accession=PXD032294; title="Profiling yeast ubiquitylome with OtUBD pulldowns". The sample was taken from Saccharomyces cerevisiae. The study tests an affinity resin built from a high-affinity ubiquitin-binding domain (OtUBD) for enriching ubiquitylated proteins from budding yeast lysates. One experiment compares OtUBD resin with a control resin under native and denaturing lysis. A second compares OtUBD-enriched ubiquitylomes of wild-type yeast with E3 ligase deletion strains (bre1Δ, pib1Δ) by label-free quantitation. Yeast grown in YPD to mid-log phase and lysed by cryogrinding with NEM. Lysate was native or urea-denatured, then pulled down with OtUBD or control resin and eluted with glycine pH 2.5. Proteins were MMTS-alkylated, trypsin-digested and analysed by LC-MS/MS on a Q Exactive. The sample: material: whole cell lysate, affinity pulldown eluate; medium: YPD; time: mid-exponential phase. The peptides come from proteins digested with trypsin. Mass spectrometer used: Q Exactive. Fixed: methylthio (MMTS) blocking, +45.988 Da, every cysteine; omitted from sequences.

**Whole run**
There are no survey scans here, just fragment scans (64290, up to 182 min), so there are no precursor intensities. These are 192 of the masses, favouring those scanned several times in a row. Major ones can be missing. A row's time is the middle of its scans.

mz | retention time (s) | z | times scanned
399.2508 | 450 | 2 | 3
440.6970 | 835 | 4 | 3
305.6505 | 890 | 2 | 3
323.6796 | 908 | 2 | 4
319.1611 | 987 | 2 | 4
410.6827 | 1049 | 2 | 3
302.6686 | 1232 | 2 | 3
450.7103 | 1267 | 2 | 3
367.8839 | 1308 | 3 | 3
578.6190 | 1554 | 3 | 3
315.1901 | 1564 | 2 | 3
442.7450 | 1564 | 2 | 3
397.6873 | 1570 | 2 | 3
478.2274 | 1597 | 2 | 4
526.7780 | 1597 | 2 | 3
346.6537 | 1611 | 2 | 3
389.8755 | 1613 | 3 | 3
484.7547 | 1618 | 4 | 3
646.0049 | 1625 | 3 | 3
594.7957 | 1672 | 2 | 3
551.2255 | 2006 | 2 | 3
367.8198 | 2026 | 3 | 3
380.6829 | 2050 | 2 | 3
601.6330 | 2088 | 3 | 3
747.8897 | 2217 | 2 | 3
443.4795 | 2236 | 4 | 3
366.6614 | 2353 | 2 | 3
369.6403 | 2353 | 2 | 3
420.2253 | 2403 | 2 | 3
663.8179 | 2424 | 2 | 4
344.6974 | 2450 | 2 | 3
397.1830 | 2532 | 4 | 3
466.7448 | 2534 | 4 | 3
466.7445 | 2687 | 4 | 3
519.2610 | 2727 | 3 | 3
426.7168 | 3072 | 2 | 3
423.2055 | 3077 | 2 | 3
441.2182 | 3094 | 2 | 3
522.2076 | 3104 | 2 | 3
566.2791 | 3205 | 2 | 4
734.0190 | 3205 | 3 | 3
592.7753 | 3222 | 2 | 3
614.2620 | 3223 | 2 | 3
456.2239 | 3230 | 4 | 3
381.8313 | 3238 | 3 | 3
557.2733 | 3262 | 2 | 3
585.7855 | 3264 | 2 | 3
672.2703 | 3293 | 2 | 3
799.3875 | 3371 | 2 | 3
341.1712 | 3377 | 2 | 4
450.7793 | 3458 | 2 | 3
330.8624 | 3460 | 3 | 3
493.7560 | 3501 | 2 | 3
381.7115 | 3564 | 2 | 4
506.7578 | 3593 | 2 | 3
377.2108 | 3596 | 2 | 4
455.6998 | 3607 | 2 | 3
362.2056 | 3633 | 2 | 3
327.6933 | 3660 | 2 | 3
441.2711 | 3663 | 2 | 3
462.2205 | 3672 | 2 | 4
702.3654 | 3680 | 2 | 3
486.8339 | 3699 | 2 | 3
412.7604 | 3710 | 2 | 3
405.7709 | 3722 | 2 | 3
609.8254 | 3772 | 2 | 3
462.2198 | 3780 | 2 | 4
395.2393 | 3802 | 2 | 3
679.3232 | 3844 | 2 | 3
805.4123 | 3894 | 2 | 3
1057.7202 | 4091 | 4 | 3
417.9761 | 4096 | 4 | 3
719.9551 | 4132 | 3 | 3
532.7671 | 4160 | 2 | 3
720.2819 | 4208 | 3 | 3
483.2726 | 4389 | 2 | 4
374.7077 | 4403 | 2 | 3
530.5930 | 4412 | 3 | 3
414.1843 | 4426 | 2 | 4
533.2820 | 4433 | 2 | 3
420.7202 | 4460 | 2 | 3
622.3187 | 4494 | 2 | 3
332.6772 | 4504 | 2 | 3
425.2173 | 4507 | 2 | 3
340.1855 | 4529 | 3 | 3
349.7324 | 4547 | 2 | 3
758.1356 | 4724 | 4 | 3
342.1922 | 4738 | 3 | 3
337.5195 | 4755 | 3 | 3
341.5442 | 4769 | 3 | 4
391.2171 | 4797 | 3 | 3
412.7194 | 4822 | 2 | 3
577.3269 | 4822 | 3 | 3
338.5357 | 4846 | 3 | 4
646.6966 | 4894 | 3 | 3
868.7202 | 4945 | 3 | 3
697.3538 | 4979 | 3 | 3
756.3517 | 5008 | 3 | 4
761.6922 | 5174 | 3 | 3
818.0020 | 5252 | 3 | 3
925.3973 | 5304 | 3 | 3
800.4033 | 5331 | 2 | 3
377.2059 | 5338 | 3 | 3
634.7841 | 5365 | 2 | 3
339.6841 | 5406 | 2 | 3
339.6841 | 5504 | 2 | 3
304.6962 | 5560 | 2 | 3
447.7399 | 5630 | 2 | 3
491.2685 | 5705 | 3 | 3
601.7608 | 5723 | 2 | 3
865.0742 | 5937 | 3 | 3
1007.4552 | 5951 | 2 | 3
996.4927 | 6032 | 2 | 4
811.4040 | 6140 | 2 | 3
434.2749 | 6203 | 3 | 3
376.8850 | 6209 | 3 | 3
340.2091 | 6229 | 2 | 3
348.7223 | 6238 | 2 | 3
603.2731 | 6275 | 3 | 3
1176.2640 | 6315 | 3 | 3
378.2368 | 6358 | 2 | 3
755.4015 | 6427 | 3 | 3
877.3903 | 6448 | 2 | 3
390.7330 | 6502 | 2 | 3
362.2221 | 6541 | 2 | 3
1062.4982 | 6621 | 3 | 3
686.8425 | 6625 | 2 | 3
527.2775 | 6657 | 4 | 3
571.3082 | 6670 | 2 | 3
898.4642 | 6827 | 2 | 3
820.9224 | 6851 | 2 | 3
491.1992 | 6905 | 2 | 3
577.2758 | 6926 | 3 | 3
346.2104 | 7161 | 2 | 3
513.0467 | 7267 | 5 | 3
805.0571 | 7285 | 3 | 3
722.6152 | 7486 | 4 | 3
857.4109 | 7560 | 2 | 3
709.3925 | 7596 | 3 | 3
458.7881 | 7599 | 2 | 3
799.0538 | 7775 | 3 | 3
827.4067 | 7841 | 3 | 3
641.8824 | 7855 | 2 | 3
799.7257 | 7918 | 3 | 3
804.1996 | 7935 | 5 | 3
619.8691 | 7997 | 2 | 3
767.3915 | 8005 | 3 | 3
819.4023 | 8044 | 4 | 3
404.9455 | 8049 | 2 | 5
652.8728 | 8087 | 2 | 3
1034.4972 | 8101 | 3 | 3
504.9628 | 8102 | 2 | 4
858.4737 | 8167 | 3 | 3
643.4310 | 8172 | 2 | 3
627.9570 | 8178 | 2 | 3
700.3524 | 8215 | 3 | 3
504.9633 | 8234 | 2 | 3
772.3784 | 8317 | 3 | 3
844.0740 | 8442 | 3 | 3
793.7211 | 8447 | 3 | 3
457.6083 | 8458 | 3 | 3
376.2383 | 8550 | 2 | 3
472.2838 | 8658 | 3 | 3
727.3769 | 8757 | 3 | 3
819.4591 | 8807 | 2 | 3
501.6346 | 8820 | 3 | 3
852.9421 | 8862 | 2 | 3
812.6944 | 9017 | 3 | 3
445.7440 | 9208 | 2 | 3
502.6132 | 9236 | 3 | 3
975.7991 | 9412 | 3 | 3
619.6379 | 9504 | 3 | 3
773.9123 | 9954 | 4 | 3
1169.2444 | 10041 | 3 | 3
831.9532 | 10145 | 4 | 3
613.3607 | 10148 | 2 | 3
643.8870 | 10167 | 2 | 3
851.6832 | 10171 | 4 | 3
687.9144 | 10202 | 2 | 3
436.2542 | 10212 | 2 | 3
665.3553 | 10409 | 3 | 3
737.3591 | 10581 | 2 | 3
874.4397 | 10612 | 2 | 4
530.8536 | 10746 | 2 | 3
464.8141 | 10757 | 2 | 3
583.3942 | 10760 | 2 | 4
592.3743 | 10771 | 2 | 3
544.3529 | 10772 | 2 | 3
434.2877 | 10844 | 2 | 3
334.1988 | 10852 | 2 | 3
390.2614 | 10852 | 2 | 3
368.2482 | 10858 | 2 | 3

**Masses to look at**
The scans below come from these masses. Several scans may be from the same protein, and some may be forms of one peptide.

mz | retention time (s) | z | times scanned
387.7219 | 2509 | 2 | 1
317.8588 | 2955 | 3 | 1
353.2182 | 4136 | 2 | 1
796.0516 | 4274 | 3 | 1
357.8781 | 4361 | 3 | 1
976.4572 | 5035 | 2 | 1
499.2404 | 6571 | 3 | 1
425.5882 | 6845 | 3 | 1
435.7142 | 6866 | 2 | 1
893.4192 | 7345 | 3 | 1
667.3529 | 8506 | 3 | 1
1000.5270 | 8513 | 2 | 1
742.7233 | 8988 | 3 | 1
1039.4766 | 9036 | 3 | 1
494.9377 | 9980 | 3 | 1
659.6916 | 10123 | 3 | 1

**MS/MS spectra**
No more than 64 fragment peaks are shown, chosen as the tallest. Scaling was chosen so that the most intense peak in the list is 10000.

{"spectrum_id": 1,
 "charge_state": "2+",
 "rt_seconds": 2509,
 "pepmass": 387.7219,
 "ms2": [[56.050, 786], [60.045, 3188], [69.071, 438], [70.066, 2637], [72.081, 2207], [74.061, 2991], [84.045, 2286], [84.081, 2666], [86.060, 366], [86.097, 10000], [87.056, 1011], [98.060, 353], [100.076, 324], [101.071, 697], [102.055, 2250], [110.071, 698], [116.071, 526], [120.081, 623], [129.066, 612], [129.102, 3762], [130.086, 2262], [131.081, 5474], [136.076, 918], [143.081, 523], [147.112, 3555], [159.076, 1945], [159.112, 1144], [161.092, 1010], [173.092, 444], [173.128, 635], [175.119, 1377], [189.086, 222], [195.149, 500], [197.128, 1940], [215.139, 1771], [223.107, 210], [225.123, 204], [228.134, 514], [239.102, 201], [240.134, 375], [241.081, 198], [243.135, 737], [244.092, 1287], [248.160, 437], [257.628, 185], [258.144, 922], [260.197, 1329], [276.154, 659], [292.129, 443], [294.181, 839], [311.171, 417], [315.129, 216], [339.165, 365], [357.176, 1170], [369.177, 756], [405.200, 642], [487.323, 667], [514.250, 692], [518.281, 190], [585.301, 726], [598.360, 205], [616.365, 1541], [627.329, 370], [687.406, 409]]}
What it could be: {"SAENIIK": 0.99}
Source protein: DNA-directed RNA polymerase III subunit RPC2 (RET1, P22276)
Fragment annotation: 60.045 = a1; 84.045 = immonium E-H2O; 84.081 = immonium K-NH3; 86.097 = immonium L/I; 87.056 = immonium N; 102.055 = immonium E; 129.102 = y1-H2O; 130.086 = y1-NH3; 131.081 = a2; 147.112 = y1; 159.076 = b2; 260.197 = y2; 315.129 = internal AEN; 339.165 = internal ENI-H2O; 357.176 = internal ENI; 487.323 = y4; 598.360 = y5-H2O; 616.365 = y5; 687.406 = y6

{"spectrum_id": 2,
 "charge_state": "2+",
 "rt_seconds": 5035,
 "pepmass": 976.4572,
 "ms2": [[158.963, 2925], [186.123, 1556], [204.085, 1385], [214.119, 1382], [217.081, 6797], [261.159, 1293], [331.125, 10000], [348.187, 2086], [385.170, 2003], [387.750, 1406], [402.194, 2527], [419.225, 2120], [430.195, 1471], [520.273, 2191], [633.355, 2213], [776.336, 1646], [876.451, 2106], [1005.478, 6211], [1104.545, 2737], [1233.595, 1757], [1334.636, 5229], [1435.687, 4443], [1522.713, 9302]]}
What it could be: {"SENVSTTEVEDQLTASNK": 0.99}
Source protein: Very long-chain fatty acid transport protein (FAT1, P38225)
Fragment annotation: 186.123 = internal NV-CO; 214.119 = internal NV; 217.081 = b2; 261.159 = y2; 331.125 = b3; 348.187 = y3; 402.194 = y4-NH3; 419.225 = y4; 430.195 = b4; 520.273 = y5; 633.355 = y6; 876.451 = y8; 1005.478 = y9; 1104.545 = y10; 1233.595 = y11; 1334.636 = y12; 1435.687 = y13; 1522.713 = y14

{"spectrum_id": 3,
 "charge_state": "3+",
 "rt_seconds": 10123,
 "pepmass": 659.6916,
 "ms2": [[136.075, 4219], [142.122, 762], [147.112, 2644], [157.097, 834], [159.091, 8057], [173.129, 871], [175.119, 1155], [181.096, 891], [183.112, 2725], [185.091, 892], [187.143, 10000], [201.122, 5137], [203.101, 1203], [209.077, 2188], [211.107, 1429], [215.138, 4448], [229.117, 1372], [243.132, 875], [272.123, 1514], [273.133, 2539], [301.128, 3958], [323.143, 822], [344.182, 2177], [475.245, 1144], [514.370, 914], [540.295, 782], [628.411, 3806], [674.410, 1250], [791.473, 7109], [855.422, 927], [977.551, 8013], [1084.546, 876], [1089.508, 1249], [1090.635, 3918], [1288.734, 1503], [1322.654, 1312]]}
What it could be: {"TTSVWNPTLWYNLLLR": 0.99}
Source protein: Mitochondrial escape protein 2 (YME2, P32843)
Fragment annotation: 136.075 = immonium Y; 159.091 = immonium W; 175.119 = y1; 185.091 = b2-H2O; 187.143 = internal TL-CO; 203.101 = b2; 215.138 = internal TL; 272.123 = b3-H2O; 273.133 = internal WN-CO; 301.128 = internal WN; 514.370 = y4; 628.411 = y5; 791.473 = y6; 977.551 = y7; 1090.635 = y8; 1288.734 = y10

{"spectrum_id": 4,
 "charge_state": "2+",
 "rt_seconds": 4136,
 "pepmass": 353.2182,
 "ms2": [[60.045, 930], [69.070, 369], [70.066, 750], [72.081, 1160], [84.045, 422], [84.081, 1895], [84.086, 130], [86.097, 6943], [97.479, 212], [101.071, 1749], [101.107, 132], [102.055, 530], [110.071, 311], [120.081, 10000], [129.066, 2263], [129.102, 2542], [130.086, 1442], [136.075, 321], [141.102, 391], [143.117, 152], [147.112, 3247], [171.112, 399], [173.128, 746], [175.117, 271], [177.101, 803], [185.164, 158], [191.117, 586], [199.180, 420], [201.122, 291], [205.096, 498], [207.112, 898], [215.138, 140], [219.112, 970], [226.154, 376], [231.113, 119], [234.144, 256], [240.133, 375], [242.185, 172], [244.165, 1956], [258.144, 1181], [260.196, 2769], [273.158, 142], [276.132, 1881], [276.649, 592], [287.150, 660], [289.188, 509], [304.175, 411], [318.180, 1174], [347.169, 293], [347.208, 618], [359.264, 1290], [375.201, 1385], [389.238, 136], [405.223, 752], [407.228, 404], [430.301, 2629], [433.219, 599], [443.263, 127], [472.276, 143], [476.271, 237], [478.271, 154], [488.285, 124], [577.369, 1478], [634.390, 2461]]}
What it could be: {"AGFAVIK": 0.99}
Source protein: Very long-chain fatty acid transport protein (FAT1, P38225)
Fragment annotation: 72.081 = immonium V; 84.081 = immonium K-NH3; 86.097 = immonium L/I; 101.071 = a2; 101.107 = immonium K; 120.081 = immonium F; 129.066 = b2; 129.102 = y1-H2O; 130.086 = y1-NH3; 143.117 = internal AV-CO; 147.112 = y1; 171.112 = internal AV; 177.101 = internal GF-CO; 191.117 = internal FA-CO; 205.096 = internal GF; 219.112 = internal FA; 242.185 = y2-H2O; 260.196 = y2; 276.132 = b3; 289.188 = y5(2+); 318.180 = internal FAV; 347.169 = b4; 359.264 = y3; 375.201 = internal GFAV; 430.301 = y4; 577.369 = y5; 634.390 = y6

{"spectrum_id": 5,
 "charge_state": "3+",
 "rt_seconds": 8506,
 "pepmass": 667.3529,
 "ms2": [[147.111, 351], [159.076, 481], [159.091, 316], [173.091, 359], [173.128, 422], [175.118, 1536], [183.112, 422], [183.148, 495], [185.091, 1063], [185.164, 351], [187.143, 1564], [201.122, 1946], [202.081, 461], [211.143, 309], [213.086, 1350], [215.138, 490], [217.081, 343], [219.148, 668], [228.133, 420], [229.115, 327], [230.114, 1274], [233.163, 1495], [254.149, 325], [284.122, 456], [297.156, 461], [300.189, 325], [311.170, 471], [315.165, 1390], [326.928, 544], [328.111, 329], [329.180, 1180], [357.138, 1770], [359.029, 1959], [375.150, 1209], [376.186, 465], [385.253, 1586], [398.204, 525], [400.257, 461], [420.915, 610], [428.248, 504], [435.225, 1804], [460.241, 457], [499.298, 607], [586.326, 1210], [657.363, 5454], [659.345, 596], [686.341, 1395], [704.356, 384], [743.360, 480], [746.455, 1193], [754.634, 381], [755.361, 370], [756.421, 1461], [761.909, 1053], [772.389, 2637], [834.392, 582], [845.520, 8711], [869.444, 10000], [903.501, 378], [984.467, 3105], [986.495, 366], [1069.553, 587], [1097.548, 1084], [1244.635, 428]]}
What it could be: {"ISNITQVFIDPDASNPIR": 0.99}
Source protein: Very long-chain fatty acid transport protein (FAT1, P38225)
Fragment annotation: 159.076 = internal AS; 173.128 = a2; 175.118 = y1; 183.112 = b2-H2O; 183.148 = internal PI-CO; 185.091 = internal DP-CO; 187.143 = internal IT-CO; 201.122 = b2; 202.081 = internal SN; 211.143 = internal PI; 213.086 = internal DP; 215.138 = internal IT; 228.133 = internal NI; 229.115 = internal ID; 230.114 = internal TQ; 284.122 = internal PDA; 297.156 = b3-H2O; 311.170 = internal NIT-H2O; 315.165 = b3; 328.111 = internal DPD; 329.180 = internal NIT; 376.186 = internal FID; 385.253 = y3; 428.248 = b4; 435.225 = y8(2+); 499.298 = y4; 586.326 = y5; 657.363 = b6; 755.361 = y7-NH3; 756.421 = b7; 772.389 = y7; 869.444 = y8; 903.501 = b8; 984.467 = y9; 1097.548 = y10; 1244.635 = y11

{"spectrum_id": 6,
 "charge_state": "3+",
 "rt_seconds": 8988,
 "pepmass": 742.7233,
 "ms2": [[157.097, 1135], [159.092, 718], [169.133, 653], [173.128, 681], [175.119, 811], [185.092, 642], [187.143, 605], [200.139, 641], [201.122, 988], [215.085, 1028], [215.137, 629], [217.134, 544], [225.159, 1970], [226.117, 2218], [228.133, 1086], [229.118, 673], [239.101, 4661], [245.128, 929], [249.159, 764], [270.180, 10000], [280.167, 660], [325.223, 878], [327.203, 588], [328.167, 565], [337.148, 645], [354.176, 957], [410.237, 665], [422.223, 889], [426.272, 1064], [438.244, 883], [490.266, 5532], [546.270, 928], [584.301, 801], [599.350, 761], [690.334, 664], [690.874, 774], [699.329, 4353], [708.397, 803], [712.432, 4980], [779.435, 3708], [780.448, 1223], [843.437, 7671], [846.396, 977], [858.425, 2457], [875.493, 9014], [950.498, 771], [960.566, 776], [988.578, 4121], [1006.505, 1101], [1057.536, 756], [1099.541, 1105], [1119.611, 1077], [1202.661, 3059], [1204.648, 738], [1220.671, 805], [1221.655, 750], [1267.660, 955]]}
What it could be: {"RIDTLLYLMTYPQQPM[Oxidation]VK": 0.90}
Source protein: DNA-directed RNA polymerase III subunit RPC2 (RET1, P22276)
Fragment annotation: 354.176 = internal PQQ; 422.223 = y7(2+); 426.272 = y4-CH4SO; 490.266 = y4; 599.350 = b5; 712.432 = b6; 779.435 = y7-CH4SO; 843.437 = y7; 875.493 = b7; 988.578 = b8; 1006.505 = y8; 1119.611 = b9; 1202.661 = b10-H2O; 1220.671 = b10

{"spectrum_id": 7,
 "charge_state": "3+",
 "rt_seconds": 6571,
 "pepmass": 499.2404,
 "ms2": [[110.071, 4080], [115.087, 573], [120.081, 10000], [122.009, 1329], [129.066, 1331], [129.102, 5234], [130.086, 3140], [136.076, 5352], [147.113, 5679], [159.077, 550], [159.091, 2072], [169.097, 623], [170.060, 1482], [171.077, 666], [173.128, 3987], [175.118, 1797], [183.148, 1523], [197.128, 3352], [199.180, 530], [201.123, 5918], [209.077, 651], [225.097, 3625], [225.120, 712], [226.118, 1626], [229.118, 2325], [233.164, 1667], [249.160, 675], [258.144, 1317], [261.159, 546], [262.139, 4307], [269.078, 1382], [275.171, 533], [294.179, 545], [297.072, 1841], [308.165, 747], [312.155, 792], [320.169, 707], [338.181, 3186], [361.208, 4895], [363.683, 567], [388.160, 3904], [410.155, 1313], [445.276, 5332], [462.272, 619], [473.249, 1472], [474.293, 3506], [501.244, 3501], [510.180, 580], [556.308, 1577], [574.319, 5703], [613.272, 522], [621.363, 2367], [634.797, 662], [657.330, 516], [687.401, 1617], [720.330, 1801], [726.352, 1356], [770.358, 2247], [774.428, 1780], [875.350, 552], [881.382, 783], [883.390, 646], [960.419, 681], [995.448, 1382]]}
What it could be: {"ISHYPQCFIVDK": 0.99}
Source protein: tRNA (guanine-N(7)-)-methyltransferase non-catalytic subunit TRM82 (TRM82, Q03774)
Fragment annotation: 110.071 = immonium H; 120.081 = immonium F; 129.102 = y1-H2O; 130.086 = y1-NH3; 136.076 = immonium Y; 147.113 = y1; 173.128 = a2; 201.123 = b2; 225.097 = internal SH; 226.118 = internal PQ; 233.164 = internal FI-CO; 261.159 = internal FI; 262.139 = y2; 269.078 = internal CF-CO; 297.072 = internal CF; 320.169 = b3-H2O; 338.181 = b3; 361.208 = y3; 363.683 = b6(2+); 388.160 = internal SHY; 410.155 = internal CFI; 473.249 = a4; 474.293 = y4; 501.244 = b4; 621.363 = y5; 726.352 = b6; 770.358 = y6; 875.350 = b7; 881.382 = y7-NH3

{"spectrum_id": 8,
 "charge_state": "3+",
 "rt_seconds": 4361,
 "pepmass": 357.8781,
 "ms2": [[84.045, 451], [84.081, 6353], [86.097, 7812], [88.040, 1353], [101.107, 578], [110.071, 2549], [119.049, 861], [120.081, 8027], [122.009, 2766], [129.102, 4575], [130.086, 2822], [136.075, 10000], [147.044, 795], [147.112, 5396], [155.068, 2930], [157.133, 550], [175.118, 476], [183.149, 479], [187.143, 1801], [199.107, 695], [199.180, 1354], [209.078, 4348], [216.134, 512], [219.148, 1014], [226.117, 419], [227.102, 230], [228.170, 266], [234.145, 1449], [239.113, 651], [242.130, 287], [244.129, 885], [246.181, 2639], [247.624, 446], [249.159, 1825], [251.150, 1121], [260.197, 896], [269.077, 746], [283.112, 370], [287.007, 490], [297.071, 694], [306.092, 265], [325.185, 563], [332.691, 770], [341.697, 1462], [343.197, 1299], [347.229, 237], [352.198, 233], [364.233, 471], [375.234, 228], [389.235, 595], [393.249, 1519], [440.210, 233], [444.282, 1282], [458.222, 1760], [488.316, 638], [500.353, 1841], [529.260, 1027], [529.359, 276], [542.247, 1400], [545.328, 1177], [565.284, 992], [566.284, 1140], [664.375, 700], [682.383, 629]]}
What it could be: {"YLLHTPISK": 0.99}
Source protein: Very long-chain fatty acid transport protein (FAT1, P38225)
Fragment annotation: 84.081 = immonium K-NH3; 86.097 = immonium L/I; 101.107 = immonium K; 110.071 = immonium H; 129.102 = y1-H2O; 130.086 = y1-NH3; 136.075 = immonium Y; 147.112 = y1; 216.134 = y2-H2O; 234.145 = y2; 249.159 = a2; 332.691 = y6-H2O(2+); 341.697 = y6(2+); 347.229 = y3; 352.198 = p-NH3(3+); 364.233 = internal LLH; 389.235 = y7-H2O(2+); 444.282 = y4; 545.328 = y5; 664.375 = y6-H2O; 682.383 = y6

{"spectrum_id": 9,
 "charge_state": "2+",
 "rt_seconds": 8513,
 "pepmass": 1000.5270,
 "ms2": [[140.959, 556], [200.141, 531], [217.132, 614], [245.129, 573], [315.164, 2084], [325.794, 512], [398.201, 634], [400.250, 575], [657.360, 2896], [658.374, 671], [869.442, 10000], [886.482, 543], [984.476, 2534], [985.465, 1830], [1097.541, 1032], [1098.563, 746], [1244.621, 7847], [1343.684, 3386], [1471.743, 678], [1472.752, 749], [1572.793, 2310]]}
The same neutral mass as scan 5, at another charge and at about the same time. Recurring here: that scan's b3, b6, y8, y9, y10 and y11.
What it could be: {"ISNITQVFIDPDASNPIR": 0.99}
Source protein: Very long-chain fatty acid transport protein (FAT1, P38225)
Fragment annotation: 315.164 = b3; 657.360 = b6; 869.442 = y8; 984.476 = y9; 1097.541 = y10; 1244.621 = y11; 1343.684 = b12; 1471.743 = y13; 1472.752 = y13 M+1; 1572.793 = y14

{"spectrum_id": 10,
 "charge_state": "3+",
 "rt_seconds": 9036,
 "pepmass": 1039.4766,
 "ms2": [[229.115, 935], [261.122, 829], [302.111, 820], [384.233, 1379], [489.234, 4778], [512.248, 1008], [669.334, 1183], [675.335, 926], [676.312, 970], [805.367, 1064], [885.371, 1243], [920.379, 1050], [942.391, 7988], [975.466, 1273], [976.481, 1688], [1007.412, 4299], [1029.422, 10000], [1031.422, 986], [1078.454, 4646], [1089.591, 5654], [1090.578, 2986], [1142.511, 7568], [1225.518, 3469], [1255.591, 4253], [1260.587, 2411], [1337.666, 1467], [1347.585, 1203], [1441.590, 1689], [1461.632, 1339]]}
What it could be: {"INRPAFSDETESNWDVILSGGSNDSMFK": 0.90}
Source protein: Aromatic amino acid aminotransferase 2 (ARO9, P38840)
Fragment annotation: 302.111 = internal WD; 384.233 = b3; 512.248 = y4; 885.371 = y8; 942.391 = y9; 1029.422 = y10; 1142.511 = y11; 1255.591 = y12; 1260.587 = b11

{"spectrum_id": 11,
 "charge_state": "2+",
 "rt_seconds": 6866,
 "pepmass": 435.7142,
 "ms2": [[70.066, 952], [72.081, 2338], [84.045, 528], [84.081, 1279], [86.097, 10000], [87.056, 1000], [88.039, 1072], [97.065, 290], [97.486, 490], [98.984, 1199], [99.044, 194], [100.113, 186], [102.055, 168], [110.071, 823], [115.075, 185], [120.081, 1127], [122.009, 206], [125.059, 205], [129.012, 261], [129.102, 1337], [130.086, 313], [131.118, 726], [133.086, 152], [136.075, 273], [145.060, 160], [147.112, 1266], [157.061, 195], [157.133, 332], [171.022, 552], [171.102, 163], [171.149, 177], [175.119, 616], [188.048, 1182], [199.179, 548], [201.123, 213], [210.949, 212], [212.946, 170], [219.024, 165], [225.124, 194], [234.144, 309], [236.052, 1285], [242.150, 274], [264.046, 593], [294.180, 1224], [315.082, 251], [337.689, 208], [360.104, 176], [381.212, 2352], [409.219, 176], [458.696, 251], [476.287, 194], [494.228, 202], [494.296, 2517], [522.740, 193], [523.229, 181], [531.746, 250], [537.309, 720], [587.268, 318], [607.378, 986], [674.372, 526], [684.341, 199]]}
What it could be: {"NCILSFK": 0.99}
Source protein: tRNA (guanine-N(7)-)-methyltransferase non-catalytic subunit TRM82 (TRM82, Q03774)
Fragment annotation: 84.081 = immonium K-NH3; 86.097 = immonium L/I; 87.056 = a1; 120.081 = immonium F; 129.102 = y1-H2O; 130.086 = y1-NH3; 147.112 = y1; 201.123 = internal LS; 236.052 = a2; 264.046 = b2; 294.180 = y2; 360.104 = b3-NH3; 381.212 = y3; 476.287 = y4-H2O; 494.296 = y4; 607.378 = y5

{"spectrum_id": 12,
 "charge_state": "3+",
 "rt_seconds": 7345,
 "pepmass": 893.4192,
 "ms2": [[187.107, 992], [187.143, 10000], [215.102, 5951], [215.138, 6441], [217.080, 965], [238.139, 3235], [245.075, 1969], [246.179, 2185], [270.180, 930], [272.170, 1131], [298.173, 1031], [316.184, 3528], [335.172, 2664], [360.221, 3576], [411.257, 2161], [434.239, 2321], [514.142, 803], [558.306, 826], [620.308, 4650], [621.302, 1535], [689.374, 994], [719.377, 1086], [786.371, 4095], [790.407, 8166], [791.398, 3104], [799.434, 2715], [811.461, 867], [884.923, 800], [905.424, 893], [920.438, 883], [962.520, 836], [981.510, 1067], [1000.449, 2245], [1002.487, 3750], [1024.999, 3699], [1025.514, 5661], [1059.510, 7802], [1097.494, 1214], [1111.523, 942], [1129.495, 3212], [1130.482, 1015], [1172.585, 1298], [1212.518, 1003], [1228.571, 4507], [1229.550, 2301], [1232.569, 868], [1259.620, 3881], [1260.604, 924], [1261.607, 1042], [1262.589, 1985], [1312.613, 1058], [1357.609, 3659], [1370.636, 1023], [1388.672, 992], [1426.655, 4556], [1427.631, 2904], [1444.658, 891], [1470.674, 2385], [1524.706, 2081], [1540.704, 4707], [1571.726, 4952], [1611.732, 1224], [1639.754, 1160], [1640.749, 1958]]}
What it could be: {"VDENGDPIWQHQSLGPDGLGEVGMK": 0.90}
Source protein: DNA-directed RNA polymerase III subunit RPC2 (RET1, P22276)
Fragment annotation: 187.107 = a2; 215.102 = b2; 335.172 = y3; 434.239 = y4; 620.308 = y6; 621.302 = y13-H2O(2+); 790.407 = y8; 905.424 = y9; 1002.487 = y10; 1024.999 = y19(2+); 1059.510 = y11; 1172.585 = y12; 1232.569 = y23(2+); 1259.620 = y13; 1370.636 = y14-NH3

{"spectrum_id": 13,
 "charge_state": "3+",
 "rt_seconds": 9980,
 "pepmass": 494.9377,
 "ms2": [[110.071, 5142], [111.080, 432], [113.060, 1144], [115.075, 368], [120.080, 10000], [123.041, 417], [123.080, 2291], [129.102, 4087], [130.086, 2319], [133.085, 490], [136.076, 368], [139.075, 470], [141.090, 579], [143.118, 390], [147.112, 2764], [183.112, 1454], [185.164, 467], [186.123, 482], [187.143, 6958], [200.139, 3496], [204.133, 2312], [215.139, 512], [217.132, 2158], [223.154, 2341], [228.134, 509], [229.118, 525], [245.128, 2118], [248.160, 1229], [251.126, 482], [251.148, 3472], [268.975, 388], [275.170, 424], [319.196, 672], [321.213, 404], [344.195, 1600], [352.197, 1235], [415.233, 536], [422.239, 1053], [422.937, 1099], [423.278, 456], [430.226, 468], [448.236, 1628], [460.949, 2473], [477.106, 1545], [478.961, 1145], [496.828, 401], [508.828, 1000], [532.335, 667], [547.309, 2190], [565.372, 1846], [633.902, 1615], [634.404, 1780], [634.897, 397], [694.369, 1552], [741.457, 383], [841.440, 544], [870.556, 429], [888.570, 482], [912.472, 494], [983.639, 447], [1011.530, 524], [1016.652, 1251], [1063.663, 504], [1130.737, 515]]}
What it could be: {"NLPFVAFFVEATK": 0.99}
Source protein: tRNA (guanine-N(7)-)-methyltransferase non-catalytic subunit TRM82 (TRM82, Q03774)
Fragment annotation: 120.080 = immonium F; 129.102 = y1-H2O; 130.086 = y1-NH3; 147.112 = y1; 200.139 = a2; 228.134 = b2; 248.160 = y2; 319.196 = y3; 344.195 = internal PFV; 415.233 = internal PFVA; 430.226 = y4-H2O; 448.236 = y4; 547.309 = y5; 694.369 = y6; 841.440 = y7; 912.472 = y8

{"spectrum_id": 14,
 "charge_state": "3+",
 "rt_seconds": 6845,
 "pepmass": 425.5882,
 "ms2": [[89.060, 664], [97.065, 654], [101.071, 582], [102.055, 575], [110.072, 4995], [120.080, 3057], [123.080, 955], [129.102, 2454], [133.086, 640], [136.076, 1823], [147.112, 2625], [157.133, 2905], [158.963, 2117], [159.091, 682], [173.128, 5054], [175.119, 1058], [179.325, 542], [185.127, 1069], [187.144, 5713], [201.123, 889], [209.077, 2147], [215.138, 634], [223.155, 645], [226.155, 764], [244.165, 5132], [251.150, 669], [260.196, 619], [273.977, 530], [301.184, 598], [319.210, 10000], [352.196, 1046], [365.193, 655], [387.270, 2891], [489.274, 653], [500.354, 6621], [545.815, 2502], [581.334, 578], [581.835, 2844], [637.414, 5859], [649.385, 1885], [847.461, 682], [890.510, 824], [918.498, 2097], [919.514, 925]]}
What it could be: {"LSTMNKINLIK": 0.80}
Source protein: Protein MUK1 (MUK1, Q02866), if the peptide is right
Fragment annotation: 129.102 = y1-H2O; 147.112 = y1; 173.128 = a2; 187.144 = y3(2+); 201.123 = b2; 244.165 = y4(2+); 260.196 = y2; 581.334 = y10(2+)

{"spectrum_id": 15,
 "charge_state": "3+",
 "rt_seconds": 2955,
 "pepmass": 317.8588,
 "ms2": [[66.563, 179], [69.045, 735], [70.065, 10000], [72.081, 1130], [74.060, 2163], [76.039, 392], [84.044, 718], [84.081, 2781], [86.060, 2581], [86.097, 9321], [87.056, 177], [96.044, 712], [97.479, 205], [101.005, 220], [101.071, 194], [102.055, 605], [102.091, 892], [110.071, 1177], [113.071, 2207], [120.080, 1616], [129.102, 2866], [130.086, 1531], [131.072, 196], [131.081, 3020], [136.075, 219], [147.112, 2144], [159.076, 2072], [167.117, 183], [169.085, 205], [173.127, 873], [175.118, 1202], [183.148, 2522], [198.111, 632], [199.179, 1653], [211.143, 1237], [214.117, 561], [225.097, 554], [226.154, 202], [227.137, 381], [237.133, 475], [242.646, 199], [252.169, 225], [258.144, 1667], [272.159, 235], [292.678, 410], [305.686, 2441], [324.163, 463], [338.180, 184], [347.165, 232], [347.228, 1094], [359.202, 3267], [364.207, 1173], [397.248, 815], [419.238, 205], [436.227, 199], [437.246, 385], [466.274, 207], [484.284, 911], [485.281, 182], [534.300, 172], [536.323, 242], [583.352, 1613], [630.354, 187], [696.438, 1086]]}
What it could be: {"GTPLVHSLK": 0.99}
Source protein: Very long-chain fatty acid transport protein (FAT1, P38225)
Fragment annotation: 70.065 = immonium P; 72.081 = immonium V; 74.060 = y1(2+); 84.081 = immonium K-NH3; 86.097 = immonium L/I; 110.071 = immonium H; 129.102 = y1-H2O; 130.086 = y1-NH3; 131.081 = a2; 147.112 = y1; 159.076 = b2; 183.148 = internal PL-CO; 211.143 = internal PL; 225.097 = internal HS; 237.133 = internal VH; 242.646 = y4(2+); 324.163 = internal VHS; 338.180 = internal HSL; 347.228 = y3; 397.248 = y7(2+); 437.246 = internal LVHS; 466.274 = y4-H2O; 484.284 = y4; 534.300 = internal PLVHS; 583.352 = y5; 696.438 = y6

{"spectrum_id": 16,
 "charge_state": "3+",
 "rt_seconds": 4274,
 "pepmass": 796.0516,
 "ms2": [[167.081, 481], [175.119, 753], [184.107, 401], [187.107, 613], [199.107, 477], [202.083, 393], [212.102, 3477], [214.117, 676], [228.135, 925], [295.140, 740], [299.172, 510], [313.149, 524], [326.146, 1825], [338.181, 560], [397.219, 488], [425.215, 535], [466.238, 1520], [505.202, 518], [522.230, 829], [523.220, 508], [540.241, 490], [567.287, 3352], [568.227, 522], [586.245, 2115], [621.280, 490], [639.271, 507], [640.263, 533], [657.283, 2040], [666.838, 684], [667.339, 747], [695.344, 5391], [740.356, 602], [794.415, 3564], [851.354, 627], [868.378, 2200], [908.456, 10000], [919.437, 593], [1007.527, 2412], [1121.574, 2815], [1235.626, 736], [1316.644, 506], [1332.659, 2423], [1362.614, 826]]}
What it could be: {"SVPTNSADAPNPNNVNVQTQYR": 0.99}
Source protein: DNA-directed RNA polymerase III subunit RPC2 (RET1, P22276)
Fragment annotation: 175.119 = y1; 184.107 = internal PN-CO; 187.107 = b2; 199.107 = internal PT; 202.083 = internal NS; 212.102 = internal PN; 214.117 = internal NV; 228.135 = internal VQ; 295.140 = internal PTN-H2O; 313.149 = internal PTN; 326.146 = internal NPN; 338.181 = y2; 425.215 = internal PNNV; 466.238 = y3; 567.287 = y4; 586.245 = internal PTNSAD; 666.838 = y11(2+); 667.339 = y11(2+) M+1; 695.344 = y5; 794.415 = y6; 908.456 = y7; 1007.527 = y8; 1121.574 = y9; 1235.626 = y10; 1332.659 = y11

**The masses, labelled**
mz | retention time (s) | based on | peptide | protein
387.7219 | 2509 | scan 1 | SAENIIK | RET1
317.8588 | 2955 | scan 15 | GTPLVHSLK | FAT1
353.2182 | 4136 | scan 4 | AGFAVIK | FAT1
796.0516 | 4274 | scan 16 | SVPTNSADAPNPNNVNVQTQYR | RET1
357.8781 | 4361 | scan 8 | YLLHTPISK | FAT1
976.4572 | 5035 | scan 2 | SENVSTTEVEDQLTASNK | FAT1
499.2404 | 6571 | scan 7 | ISHYPQCFIVDK | TRM82
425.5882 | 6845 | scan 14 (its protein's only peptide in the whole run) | LSTMNKINLIK (uncertain) | MUK1, if the peptide is right (rests on one peptide)
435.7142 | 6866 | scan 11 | NCILSFK | TRM82
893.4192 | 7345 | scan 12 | VDENGDPIWQHQSLGPDGLGEVGMK | RET1
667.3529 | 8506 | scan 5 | ISNITQVFIDPDASNPIR | FAT1
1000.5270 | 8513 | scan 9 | ISNITQVFIDPDASNPIR | FAT1
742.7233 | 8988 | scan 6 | RIDTLLYLMTYPQQPM[Oxidation]VK | RET1
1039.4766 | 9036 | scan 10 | INRPAFSDETESNWDVILSGGSNDSMFK | ARO9
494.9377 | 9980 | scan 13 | NLPFVAFFVEATK | TRM82
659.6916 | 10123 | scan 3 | TTSVWNPTLWYNLLLR | YME2

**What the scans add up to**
- Scans 1, 6, 12 and 16: 4 peptides of DNA-directed RNA polymerase III subunit RPC2 (RET1, P22276). These scans cover residues 720-737, 811-835, 846-867 and 1112-1118 of its 1149 residues.
- Scans 2, 4, 5, 8, 9 and 15: 5 peptides of Very long-chain fatty acid transport protein (FAT1, P38225). These scans cover residues 173-199, 351-359, 532-549 and 569-575 of its 669 residues.
- Scans 7, 11 and 13: 3 peptides of tRNA (guanine-N(7)-)-methyltransferase non-catalytic subunit TRM82 (TRM82, Q03774). These scans cover residues 25-31, 224-235 and 318-330 of its 444 residues.